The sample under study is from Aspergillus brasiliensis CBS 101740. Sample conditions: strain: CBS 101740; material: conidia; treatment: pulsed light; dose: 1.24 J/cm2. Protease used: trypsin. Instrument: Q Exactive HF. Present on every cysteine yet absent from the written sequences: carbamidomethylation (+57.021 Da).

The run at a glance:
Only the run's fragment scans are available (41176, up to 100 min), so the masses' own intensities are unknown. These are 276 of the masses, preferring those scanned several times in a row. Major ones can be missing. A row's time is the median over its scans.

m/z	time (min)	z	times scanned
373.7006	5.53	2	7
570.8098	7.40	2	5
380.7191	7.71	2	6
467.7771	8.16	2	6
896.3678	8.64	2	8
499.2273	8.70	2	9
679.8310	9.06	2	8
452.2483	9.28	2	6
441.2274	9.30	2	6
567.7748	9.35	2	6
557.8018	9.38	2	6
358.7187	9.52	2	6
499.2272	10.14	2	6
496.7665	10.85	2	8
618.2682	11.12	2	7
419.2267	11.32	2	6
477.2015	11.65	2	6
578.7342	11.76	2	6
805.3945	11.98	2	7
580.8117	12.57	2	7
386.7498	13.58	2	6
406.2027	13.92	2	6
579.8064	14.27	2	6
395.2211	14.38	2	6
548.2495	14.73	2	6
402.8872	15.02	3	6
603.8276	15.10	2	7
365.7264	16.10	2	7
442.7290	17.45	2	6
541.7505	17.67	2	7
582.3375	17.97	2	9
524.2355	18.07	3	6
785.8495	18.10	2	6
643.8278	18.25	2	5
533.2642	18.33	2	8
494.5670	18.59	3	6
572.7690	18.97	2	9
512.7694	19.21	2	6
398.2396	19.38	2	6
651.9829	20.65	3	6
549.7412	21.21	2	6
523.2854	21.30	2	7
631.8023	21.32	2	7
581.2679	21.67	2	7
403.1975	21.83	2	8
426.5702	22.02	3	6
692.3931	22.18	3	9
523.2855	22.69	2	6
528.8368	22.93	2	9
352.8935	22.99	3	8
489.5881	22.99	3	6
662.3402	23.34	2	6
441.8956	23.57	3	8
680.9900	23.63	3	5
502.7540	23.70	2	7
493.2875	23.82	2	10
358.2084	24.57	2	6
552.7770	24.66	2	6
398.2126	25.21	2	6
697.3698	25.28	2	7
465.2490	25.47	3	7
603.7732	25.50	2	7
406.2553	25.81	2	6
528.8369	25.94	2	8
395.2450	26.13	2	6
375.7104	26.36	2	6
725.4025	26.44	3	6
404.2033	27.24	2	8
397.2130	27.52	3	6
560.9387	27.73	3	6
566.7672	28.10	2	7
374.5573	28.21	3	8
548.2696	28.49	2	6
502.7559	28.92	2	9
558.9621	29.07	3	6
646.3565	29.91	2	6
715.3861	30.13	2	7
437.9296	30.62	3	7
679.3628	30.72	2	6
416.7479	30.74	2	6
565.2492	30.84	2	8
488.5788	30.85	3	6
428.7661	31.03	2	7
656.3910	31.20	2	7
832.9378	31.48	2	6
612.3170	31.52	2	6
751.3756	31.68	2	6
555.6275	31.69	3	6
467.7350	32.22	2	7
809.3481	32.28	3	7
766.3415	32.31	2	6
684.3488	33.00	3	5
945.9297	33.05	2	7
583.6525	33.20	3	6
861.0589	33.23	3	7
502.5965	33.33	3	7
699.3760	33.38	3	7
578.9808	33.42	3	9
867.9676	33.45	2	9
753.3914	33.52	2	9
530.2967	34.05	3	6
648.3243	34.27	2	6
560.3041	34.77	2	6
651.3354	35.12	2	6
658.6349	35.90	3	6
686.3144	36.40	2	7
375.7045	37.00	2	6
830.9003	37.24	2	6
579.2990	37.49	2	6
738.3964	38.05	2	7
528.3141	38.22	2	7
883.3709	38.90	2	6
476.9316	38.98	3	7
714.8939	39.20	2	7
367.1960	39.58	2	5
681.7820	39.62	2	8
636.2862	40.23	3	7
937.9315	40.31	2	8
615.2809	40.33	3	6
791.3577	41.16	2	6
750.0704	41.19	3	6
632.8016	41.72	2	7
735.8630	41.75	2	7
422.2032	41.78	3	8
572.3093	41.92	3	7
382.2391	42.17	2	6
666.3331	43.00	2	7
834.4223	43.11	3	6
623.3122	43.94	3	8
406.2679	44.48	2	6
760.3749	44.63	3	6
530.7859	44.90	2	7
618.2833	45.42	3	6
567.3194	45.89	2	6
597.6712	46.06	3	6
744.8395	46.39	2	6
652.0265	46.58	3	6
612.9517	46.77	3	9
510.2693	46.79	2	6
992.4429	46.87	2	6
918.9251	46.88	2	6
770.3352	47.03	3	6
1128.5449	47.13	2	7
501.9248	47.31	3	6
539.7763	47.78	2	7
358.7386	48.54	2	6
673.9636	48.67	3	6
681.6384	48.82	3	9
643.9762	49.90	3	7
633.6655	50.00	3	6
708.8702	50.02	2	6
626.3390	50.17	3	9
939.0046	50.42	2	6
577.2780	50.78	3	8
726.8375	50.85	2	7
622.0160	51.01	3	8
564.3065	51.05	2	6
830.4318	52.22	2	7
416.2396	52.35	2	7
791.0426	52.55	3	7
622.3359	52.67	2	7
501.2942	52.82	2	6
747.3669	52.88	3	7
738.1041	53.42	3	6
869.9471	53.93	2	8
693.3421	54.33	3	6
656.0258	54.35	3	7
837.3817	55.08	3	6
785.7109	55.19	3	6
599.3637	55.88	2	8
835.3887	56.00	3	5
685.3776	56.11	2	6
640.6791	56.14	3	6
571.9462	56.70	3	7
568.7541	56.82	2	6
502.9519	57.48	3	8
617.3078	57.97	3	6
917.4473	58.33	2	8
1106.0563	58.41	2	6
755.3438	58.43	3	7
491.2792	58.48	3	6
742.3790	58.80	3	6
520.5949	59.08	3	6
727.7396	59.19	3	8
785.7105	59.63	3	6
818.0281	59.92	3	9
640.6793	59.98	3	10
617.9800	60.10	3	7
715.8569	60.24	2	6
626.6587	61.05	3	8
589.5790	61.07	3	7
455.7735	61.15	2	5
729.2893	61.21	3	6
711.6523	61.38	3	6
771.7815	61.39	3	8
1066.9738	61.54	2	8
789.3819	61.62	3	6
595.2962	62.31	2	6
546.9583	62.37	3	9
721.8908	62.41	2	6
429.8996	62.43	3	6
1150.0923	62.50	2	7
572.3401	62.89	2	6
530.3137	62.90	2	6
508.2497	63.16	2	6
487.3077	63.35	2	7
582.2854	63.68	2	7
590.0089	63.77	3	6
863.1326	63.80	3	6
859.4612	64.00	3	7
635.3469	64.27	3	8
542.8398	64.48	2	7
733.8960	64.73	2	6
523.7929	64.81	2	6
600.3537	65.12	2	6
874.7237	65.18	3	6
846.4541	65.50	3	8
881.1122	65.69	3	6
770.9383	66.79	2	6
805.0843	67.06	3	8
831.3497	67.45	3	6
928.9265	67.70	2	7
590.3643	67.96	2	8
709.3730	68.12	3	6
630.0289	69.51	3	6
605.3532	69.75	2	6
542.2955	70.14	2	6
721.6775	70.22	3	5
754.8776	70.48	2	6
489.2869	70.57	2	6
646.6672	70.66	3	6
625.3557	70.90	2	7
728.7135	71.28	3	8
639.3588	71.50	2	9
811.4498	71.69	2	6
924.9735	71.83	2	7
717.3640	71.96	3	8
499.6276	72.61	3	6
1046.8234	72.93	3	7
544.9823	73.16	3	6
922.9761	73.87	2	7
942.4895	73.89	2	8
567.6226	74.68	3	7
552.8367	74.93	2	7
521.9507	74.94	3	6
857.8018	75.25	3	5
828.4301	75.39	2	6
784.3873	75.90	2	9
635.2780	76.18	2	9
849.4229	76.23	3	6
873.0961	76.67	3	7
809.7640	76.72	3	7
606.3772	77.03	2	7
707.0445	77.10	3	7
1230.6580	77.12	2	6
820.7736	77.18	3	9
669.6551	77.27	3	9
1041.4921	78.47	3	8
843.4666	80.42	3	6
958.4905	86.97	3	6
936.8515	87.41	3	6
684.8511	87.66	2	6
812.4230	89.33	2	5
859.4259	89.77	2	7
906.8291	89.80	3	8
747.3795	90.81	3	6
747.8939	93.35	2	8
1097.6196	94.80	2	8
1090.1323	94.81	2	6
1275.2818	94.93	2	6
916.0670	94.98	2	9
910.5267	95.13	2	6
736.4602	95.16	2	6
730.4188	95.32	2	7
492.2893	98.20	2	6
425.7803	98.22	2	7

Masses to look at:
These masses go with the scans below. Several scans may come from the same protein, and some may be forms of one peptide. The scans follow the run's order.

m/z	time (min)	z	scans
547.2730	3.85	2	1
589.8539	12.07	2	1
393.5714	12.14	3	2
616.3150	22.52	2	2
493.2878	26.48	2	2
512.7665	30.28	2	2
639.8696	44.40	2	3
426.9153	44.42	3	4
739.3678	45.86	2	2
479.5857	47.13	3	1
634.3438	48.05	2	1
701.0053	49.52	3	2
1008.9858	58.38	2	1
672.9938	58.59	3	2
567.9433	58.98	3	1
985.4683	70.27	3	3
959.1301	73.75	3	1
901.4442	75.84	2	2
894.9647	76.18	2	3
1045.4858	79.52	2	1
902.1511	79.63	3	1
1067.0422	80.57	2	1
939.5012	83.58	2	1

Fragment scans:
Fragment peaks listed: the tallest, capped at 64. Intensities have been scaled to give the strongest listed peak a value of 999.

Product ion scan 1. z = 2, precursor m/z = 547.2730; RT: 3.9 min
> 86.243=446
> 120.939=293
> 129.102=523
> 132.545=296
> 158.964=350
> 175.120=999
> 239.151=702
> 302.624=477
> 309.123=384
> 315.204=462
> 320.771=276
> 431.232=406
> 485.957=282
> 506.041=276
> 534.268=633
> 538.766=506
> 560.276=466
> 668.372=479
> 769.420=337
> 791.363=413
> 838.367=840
ID: VRYDEQQR, probability 99%
Fragment ions: 175.120 = y1, 239.151 = b2-NH3, 431.232 = y3, 534.268 = b4, 538.766 = precursor-NH3^2, 560.276 = y4, 791.363 = b6, 838.367 = y6

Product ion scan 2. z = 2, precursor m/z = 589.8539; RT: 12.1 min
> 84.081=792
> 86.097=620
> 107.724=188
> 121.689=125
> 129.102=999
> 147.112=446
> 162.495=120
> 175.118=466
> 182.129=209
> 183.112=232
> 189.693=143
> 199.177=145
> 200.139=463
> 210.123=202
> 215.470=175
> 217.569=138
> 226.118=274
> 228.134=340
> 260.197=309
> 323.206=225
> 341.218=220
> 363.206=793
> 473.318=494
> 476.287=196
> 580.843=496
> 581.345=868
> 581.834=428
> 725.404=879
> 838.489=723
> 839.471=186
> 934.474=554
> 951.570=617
ID: QVIIHDGKIR, probability 99%
Fragment ions: 84.081 = K-NH3 immonium, 86.097 = L/I immonium, 175.118 = y1, 200.139 = a2, 210.123 = b2-H2O, 228.134 = b2, 323.206 = b3-H2O, 341.218 = b3, 363.206 = y6^2, 473.318 = y4, 476.287 = y8^2, 580.843 = precursor-H2O^2, 725.404 = y6, 838.489 = y7, 951.570 = y8

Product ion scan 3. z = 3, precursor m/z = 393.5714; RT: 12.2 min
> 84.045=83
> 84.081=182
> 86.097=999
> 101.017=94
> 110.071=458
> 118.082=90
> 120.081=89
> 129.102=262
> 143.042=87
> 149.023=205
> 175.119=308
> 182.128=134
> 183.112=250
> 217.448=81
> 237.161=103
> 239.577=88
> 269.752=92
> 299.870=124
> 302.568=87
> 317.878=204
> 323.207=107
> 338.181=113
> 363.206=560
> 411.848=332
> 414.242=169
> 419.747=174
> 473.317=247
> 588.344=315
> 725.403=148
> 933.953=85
Same neutral mass as scan 2, at another charge and at about the same time. Shared peaks include scan 2's y1, y4, y6 and y6^2.
ID: QVIIHDGKIR, probability 99%
Fragment ions: 84.045 = Q-NH3 immonium, 84.081 = K-NH3 immonium, 86.097 = L/I immonium, 110.071 = H immonium, 175.119 = y1, 237.161 = y4^2, 323.207 = b3-H2O, 363.206 = y6^2, 419.747 = y7^2, 473.317 = y4, 588.344 = y5, 725.403 = y6

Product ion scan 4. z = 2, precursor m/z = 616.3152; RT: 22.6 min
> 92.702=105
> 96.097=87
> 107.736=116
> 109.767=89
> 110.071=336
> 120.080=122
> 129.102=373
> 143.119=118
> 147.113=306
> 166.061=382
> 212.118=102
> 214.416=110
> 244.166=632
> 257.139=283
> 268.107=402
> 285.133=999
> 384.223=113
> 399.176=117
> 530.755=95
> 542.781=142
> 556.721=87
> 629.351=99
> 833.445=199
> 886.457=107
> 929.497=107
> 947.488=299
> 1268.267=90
ID: FHNGFQVGTPK, probability 99%
Fragment ions: 110.071 = H immonium, 120.080 = F immonium, 129.102 = y1-H2O, 147.113 = y1, 244.166 = y2, 257.139 = a2, 285.133 = b2, 384.223 = y4-H2O, 399.176 = b3, 542.781 = y10^2, 629.351 = y6, 833.445 = y8, 947.488 = y9

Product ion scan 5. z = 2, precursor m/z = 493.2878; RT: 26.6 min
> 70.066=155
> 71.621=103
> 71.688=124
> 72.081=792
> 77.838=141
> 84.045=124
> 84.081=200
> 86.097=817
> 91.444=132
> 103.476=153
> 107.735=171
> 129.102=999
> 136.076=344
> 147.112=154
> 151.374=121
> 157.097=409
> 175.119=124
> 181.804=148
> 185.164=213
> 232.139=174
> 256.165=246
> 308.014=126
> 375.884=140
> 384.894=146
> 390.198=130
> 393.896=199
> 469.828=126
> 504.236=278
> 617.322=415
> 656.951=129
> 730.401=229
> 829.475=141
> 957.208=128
ID: no reliable match

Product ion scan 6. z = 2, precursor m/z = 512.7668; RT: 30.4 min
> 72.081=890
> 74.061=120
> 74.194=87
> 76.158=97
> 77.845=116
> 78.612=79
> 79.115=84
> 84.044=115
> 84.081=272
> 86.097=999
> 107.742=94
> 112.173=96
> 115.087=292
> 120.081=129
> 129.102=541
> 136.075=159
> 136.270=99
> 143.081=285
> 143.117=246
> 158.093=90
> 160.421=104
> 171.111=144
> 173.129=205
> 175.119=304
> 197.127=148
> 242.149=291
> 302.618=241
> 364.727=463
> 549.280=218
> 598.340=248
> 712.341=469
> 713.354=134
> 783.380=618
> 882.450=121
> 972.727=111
ID: AAVAYCLTR, probability 99%
Fragment ions: 72.081 = V immonium, 74.061 = T immonium, 86.097 = L/I immonium, 115.087 = a2, 136.075 = Y immonium, 143.081 = b2, 143.117 = int AV-CO, 158.093 = y1-NH3, 171.111 = int AV, 175.119 = y1, 242.149 = b3, 549.280 = y4, 712.341 = y5, 783.380 = y6, 882.450 = y7

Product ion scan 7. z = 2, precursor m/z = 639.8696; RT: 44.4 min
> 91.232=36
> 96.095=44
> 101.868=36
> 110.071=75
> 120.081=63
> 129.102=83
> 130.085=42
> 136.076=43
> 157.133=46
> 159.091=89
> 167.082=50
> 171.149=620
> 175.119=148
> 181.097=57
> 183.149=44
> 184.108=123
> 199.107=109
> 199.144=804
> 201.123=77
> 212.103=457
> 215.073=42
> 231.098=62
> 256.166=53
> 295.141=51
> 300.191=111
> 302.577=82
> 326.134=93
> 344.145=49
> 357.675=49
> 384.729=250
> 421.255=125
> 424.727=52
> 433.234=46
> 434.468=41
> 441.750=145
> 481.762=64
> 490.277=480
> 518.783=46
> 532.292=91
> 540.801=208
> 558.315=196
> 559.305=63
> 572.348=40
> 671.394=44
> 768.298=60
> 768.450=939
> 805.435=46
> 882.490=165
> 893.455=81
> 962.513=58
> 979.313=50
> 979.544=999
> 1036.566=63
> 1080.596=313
ID: VVTPNPLHFVR, probability 99%
Fragment ions: 110.071 = H immonium, 120.081 = F immonium, 171.149 = a2, 175.119 = y1, 181.097 = int TP-H2O, 184.108 = int PN-CO, 199.107 = int TP, 199.144 = b2, 201.123 = int VT, 212.103 = int PN, 300.191 = b3, 384.729 = y6^2, 421.255 = y3, 433.234 = y7-NH3^2, 441.750 = y7^2, 481.762 = y8-NH3^2, 490.277 = y8^2, 532.292 = y9-NH3^2, 540.801 = y9^2, 558.315 = y4, 671.394 = y5, 768.450 = y6, 882.490 = y7, 962.513 = y8-NH3, 979.544 = y8, 1080.596 = y9

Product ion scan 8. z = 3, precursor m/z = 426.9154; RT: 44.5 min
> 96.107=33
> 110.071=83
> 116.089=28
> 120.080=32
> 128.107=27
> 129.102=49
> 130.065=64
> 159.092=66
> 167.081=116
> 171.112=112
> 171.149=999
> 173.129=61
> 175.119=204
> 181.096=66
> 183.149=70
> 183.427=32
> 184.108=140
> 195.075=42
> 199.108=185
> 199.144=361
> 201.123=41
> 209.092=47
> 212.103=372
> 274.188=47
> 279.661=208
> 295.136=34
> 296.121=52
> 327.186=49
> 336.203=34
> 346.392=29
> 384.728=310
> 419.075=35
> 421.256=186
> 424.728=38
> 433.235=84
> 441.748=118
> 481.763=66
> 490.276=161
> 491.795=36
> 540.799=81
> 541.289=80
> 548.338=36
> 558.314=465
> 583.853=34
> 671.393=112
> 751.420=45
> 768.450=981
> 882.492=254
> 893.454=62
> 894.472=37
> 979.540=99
Same neutral mass as scan 7, in a different charge state and at about the same time. The peaks in common include that scan's y5, y6, y6^2, y7, y7^2, y8, y8^2 and y9^2.
ID: VVTPNPLHFVR, probability 99%
Fragment ions: 110.071 = H immonium, 120.080 = F immonium, 171.112 = int TP-CO, 171.149 = a2, 173.129 = int VT-CO, 175.119 = y1, 181.096 = int TP-H2O, 184.108 = int PN-CO, 199.108 = int TP, 199.144 = b2, 201.123 = int VT, 212.103 = int PN, 274.188 = y2, 279.661 = y4^2, 327.186 = y8^3, 336.203 = y5^2, 384.728 = y6^2, 421.256 = y3, 433.235 = y7-NH3^2, 441.748 = y7^2, 481.763 = y8-NH3^2, 490.276 = y8^2, 540.799 = y9^2, 541.289 = y4-NH3, 558.314 = y4, 671.393 = y5, 751.420 = y6-NH3, 768.450 = y6, 882.492 = y7, 979.540 = y8

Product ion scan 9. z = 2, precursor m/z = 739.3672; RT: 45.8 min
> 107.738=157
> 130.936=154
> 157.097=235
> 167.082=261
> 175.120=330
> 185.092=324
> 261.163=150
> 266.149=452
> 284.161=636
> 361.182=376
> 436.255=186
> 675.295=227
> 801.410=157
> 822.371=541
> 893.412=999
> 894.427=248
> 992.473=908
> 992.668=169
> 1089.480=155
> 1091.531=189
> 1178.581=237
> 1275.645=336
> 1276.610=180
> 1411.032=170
ID: TTPSVVAFAQDGER, probability 99%
Fragment ions: 175.120 = y1, 185.092 = b2-H2O, 266.149 = int PSV-H2O, 284.161 = int PSV, 361.182 = y3, 675.295 = y6, 822.371 = y7, 893.412 = y8, 992.473 = y9, 1091.531 = y10, 1178.581 = y11, 1275.645 = y12

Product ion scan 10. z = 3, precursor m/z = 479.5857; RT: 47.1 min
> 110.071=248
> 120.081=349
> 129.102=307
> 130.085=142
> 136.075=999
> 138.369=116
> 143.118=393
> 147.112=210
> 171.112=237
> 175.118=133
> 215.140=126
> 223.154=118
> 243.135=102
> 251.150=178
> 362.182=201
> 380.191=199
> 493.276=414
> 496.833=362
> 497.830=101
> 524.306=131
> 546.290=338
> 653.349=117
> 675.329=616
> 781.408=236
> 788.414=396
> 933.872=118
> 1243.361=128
ID: HLELYGAETYIK, probability 99%
Fragment ions: 110.071 = H immonium, 129.102 = y1-H2O, 130.085 = y1-NH3, 136.075 = Y immonium, 147.112 = y1, 215.140 = int LE-CO, 223.154 = a2, 243.135 = int LE, 251.150 = b2, 362.182 = b3-H2O, 380.191 = b3, 493.276 = b4, 524.306 = y4, 653.349 = y5, 781.408 = y7

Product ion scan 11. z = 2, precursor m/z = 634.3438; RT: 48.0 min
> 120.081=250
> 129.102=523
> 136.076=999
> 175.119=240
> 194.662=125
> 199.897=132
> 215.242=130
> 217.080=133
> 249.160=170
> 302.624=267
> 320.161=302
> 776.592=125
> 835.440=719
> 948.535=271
ID: GVYLGSQAFVAR, probability 90%
Fragment ions: 120.081 = F immonium, 129.102 = a2, 136.076 = Y immonium, 175.119 = y1, 320.161 = b3, 835.440 = y8, 948.535 = y9

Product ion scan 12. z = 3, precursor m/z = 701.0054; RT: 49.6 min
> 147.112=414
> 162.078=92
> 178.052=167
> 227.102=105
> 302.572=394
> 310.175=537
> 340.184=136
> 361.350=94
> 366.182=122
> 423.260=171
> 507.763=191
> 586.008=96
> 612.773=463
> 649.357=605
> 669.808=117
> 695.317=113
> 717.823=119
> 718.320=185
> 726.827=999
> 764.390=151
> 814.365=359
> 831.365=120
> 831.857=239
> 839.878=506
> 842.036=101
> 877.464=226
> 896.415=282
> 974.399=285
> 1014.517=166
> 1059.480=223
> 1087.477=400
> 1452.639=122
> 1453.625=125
ID: QDRELGDCIHLDPELYK, probability 99%
Fragment ions: 147.112 = y1, 227.102 = int PE, 310.175 = y2, 340.184 = int PEL, 423.260 = y3, 507.763 = y8^2, 612.773 = b10^2, 649.357 = y5, 695.317 = precursor-NH3^3, 717.823 = b12-H2O^2, 718.320 = b12-NH3^2, 726.827 = b12^2, 764.390 = y6, 814.365 = b7, 831.365 = b14-NH3^2, 839.878 = b14^2, 877.464 = y7, 896.415 = b15^2, 974.399 = b8, 1014.517 = y8, 1059.480 = a9, 1087.477 = b9, 1452.639 = b12

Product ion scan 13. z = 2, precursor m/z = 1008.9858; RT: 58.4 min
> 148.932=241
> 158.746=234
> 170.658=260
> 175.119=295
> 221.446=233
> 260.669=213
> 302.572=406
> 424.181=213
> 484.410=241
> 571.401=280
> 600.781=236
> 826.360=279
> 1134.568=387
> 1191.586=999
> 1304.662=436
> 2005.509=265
ID: STNGDTHLGGEDFDIALVR, probability 90%
Fragment ions: 175.119 = y1, 571.401 = y5, 826.360 = b8, 1134.568 = y10, 1191.586 = y11, 1304.662 = y12

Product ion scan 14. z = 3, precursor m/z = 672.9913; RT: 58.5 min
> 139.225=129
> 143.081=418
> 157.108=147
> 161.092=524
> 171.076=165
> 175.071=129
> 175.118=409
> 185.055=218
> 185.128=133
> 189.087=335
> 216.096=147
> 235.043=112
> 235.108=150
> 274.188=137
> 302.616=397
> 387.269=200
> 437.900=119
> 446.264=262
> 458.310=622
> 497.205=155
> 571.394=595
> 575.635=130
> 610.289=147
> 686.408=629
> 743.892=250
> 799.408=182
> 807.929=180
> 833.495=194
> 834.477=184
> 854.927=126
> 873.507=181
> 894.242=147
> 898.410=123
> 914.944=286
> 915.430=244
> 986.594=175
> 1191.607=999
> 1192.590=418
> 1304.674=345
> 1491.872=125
The same neutral mass as scan 13, at another charge and at about the same time. The peaks in common include scan 13's y1, y5, y11 and y12.
ID: STNGDTHLGGEDFDIALVR, probability 99%
Fragment ions: 157.108 = y1-H2O, 161.092 = a2, 171.076 = b2-H2O, 175.118 = y1, 185.128 = int IA, 189.087 = b2, 216.096 = int TN, 274.188 = y2, 387.269 = y3, 458.310 = y4, 571.394 = y5, 686.408 = y6, 833.495 = y7, 914.944 = y17^2, 1191.607 = y11, 1304.674 = y12

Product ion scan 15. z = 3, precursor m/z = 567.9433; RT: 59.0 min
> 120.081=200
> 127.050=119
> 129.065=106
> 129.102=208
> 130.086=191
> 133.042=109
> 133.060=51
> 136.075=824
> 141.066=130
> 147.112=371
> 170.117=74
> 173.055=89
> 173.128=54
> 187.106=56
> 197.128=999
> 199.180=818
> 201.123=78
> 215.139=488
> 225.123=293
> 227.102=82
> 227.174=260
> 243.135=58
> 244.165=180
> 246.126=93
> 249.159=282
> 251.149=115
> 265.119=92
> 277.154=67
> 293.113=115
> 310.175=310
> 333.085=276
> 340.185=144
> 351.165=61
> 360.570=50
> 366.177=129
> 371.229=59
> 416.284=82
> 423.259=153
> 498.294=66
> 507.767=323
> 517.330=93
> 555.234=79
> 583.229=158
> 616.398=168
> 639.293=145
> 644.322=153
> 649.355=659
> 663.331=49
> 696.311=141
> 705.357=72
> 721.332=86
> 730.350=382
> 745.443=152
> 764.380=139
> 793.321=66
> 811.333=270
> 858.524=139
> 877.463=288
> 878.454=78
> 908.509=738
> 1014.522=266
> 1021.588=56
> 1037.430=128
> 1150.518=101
Compared with scan 12, the neutral mass is about 399.19 Da lighter. Recurring here: that scan's y1, y2, y3, y5, y6, y7, y8 and y8^2.
ID: ELGDCIHLDPELYK, probability 99%
Fragment ions: 129.102 = y1-H2O, 130.086 = y1-NH3, 133.042 = C(cam) immonium, 136.075 = Y immonium, 147.112 = y1, 215.139 = a2, 225.123 = b2-H2O, 243.135 = b2, 310.175 = y2, 333.085 = int GDC, 340.185 = int PEL, 366.177 = int HLD, 423.259 = y3, 507.767 = y8^2, 644.322 = y10^2, 649.355 = y5, 721.332 = y12-H2O^2, 730.350 = y12^2, 764.380 = y6, 877.463 = y7, 1014.522 = y8, 1150.518 = b10

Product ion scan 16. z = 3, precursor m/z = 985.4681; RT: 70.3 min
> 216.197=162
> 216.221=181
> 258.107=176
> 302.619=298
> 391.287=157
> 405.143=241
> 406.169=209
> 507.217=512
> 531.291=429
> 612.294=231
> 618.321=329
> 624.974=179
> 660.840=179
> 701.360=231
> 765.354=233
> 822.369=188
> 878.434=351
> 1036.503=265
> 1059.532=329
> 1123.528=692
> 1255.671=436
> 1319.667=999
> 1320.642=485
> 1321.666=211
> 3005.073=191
ID: YNQTPTDGIQIQEM[Oxidation]PVSSAIM[Oxidation]SPWTK, probability 90%
Fragment ions: 258.107 = int QE, 405.143 = int QEM[Oxidation], 406.169 = b3, 507.217 = b4, 531.291 = y4, 612.294 = int PTDGIQ, 618.321 = y5, 701.360 = y6-CH4SO, 765.354 = y6, 878.434 = y7, 1036.503 = y9, 1123.528 = y10, 1319.667 = y12

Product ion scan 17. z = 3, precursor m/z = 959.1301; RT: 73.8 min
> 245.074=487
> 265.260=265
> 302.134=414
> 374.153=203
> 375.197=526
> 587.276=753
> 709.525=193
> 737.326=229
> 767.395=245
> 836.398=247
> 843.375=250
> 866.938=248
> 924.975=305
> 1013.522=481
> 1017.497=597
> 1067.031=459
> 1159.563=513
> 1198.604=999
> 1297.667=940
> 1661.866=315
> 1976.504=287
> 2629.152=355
ID: no confident match

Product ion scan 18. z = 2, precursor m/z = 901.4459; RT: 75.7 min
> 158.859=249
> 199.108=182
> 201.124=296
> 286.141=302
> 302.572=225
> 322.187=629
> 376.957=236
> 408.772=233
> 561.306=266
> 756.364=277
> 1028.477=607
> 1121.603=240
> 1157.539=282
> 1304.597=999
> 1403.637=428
ID: TPSLVFEYVNNTDFR, probability 99%
Fragment ions: 199.108 = b2, 201.124 = int SL, 286.141 = b3, 322.187 = y2, 1028.477 = y8, 1157.539 = y9, 1304.597 = y10, 1403.637 = y11

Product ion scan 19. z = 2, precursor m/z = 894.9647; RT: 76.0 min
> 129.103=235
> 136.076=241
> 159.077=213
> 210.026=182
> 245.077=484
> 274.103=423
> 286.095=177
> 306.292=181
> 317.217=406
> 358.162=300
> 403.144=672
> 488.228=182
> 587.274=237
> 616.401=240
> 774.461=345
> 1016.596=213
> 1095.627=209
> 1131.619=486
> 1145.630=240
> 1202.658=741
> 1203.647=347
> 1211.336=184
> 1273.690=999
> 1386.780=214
ID: SADEIAADELSASVIGIK, probability 99%
Fragment ions: 129.103 = y1-H2O, 159.077 = b2, 245.077 = int DE, 274.103 = b3, 317.217 = y3, 358.162 = int DEI, 403.144 = b4, 616.401 = y6, 774.461 = y8, 1016.596 = y10, 1131.619 = y11, 1202.658 = y12, 1273.690 = y13, 1386.780 = y14

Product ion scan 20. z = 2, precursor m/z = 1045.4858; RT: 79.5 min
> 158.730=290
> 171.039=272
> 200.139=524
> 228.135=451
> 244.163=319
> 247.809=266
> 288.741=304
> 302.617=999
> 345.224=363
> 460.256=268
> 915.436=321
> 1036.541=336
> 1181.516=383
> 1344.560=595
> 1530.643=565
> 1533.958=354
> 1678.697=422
ID: IAVQFWYEYQDADDGLR as its M+1 isotope, probability 90%
Fragment ions: 345.224 = y3, 460.256 = y4, 1181.516 = y10, 1344.560 = y11, 1530.643 = y12

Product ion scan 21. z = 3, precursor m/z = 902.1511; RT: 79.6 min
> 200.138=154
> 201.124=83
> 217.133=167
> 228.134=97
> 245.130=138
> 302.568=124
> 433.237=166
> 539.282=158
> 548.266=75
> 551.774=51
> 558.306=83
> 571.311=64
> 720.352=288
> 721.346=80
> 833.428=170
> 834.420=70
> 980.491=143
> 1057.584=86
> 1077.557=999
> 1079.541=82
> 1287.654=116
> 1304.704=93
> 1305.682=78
ID: AKIELSSSLQTEINLPFITADASGAK, probability 90%
Fragment ions: 200.138 = b2, 201.124 = y2-NH3, 217.133 = int PF-CO, 228.134 = int IN, 245.130 = int PF, 433.237 = y5, 539.282 = y11^2, 548.266 = y6, 571.311 = b11-NH3^2, 720.352 = y8, 833.428 = y9, 980.491 = y10, 1057.584 = b10, 1077.557 = y11, 1287.654 = b12, 1304.704 = y13

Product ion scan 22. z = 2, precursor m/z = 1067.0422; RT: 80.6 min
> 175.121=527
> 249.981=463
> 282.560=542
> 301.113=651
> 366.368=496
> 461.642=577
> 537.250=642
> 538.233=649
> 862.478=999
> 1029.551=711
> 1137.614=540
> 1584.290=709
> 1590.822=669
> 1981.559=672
ID: DANLQSGDIQDIILVGGM[Oxidation]TR as its M+1 isotope, probability 80% / other, probability 20%
Fragment ions: 175.121 = y1, 301.113 = b3, 537.250 = y5, 862.478 = y8, 1590.822 = y15

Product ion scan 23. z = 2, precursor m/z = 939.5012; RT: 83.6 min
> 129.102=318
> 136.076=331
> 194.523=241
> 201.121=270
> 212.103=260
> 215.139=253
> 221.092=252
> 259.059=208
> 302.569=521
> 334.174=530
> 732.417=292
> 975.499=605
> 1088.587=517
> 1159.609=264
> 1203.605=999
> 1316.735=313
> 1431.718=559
ID: YGLIDIDIQDELITTR, probability 90%
Fragment ions: 136.076 = Y immonium, 215.139 = int IT, 221.092 = b2, 334.174 = b3, 732.417 = y6, 975.499 = y8, 1088.587 = y9, 1203.605 = y10, 1431.718 = y12

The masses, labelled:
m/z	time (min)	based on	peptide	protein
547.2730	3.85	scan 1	VRYDEQQR	Heme haloperoxidase family profile domain-containing protein (A0A1L9UVW2)
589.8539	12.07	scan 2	QVIIHDGKIR	Oxidoreductase molybdopterin-binding domain-containing protein (A0A1L9UNY7)
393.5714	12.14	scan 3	QVIIHDGKIR	Oxidoreductase molybdopterin-binding domain-containing protein (A0A1L9UNY7)
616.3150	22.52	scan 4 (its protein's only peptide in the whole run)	FHNGFQVGTPK	Ribosomal protein L37 (A0A1L9V2V5) (rests on one peptide)
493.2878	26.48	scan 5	unknown	-
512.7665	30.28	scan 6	AAVAYCLTR	ATP-dependent 6-phosphofructokinase (A0A1L9U9F6)
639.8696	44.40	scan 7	VVTPNPLHFVR	Oxidoreductase molybdopterin-binding domain-containing protein (A0A1L9UNY7)
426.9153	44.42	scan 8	VVTPNPLHFVR	Oxidoreductase molybdopterin-binding domain-containing protein (A0A1L9UNY7)
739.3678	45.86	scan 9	TTPSVVAFAQDGER	Iron-sulfur cluster biogenesis chaperone, mitochondrial (A0A1L9UJH7)
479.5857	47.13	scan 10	HLELYGAETYIK	Oxidoreductase molybdopterin-binding domain-containing protein (A0A1L9UNY7)
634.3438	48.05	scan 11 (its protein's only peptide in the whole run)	GVYLGSQAFVAR	Uncharacterized protein (A0A1L9UCP6) (rests on one peptide)
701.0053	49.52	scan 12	QDRELGDCIHLDPELYK	Heme haloperoxidase family profile domain-containing protein (A0A1L9UVW2)
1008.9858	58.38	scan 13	STNGDTHLGGEDFDIALVR	Iron-sulfur cluster biogenesis chaperone, mitochondrial (A0A1L9UJH7)
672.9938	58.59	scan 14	STNGDTHLGGEDFDIALVR	Iron-sulfur cluster biogenesis chaperone, mitochondrial (A0A1L9UJH7)
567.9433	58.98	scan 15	ELGDCIHLDPELYK	Heme haloperoxidase family profile domain-containing protein (A0A1L9UVW2)
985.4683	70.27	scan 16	YNQTPTDGIQIQEM[Oxidation]PVSSAIM[Oxidation]SPWTK	Oxidoreductase molybdopterin-binding domain-containing protein (A0A1L9UNY7)
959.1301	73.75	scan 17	unknown	-
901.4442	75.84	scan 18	TPSLVFEYVNNTDFR	Casein kinase II subunit alpha (A0A1L9UIW5)
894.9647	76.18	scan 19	SADEIAADELSASVIGIK	ATP-dependent 6-phosphofructokinase (A0A1L9U9F6)
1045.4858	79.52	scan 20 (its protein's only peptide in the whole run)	IAVQFWYEYQDADDGLR as its M+1 isotope	DUF1348 domain protein (A0A1L9UE67) (rests on one peptide)
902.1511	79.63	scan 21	AKIELSSSLQTEINLPFITADASGAK	Iron-sulfur cluster biogenesis chaperone, mitochondrial (A0A1L9UJH7)
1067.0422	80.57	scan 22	DANLQSGDIQDIILVGGM[Oxidation]TR as its M+1 isotope (uncertain)	Iron-sulfur cluster biogenesis chaperone, mitochondrial (A0A1L9UJH7), if the peptide is right
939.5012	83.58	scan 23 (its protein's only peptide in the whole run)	YGLIDIDIQDELITTR	GH18 domain-containing protein (A0A1L9UCC0) (rests on one peptide)

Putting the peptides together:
- Scans 1, 12 and 15: 3 peptides of Heme haloperoxidase family profile domain-containing protein (ASPBRDRAFT_192007, A0A1L9UVW2). These scans cover residues 119-135 and 157-164 of its 244 residues.
- Scans 2, 3, 7, 8, 10 and 16: 4 peptides of Oxidoreductase molybdopterin-binding domain-containing protein (ASPBRDRAFT_173972, A0A1L9UNY7). These scans cover residues 179-189, 293-304 and 389-424 of its 573 residues.
- Scans 6 and 19: 2 peptides of ATP-dependent 6-phosphofructokinase (ASPBRDRAFT_58280, A0A1L9U9F6). These scans cover residues 423-431 and 707-724 of its 783 residues.
- Scans 9, 13, 14 and 21: 3 peptides of Iron-sulfur cluster biogenesis chaperone, mitochondrial (ASPBRDRAFT_43214, A0A1L9UJH7). These scans cover residues 77-90, 257-275 and 306-331 of its 666 residues. Scan 22 may belong here too.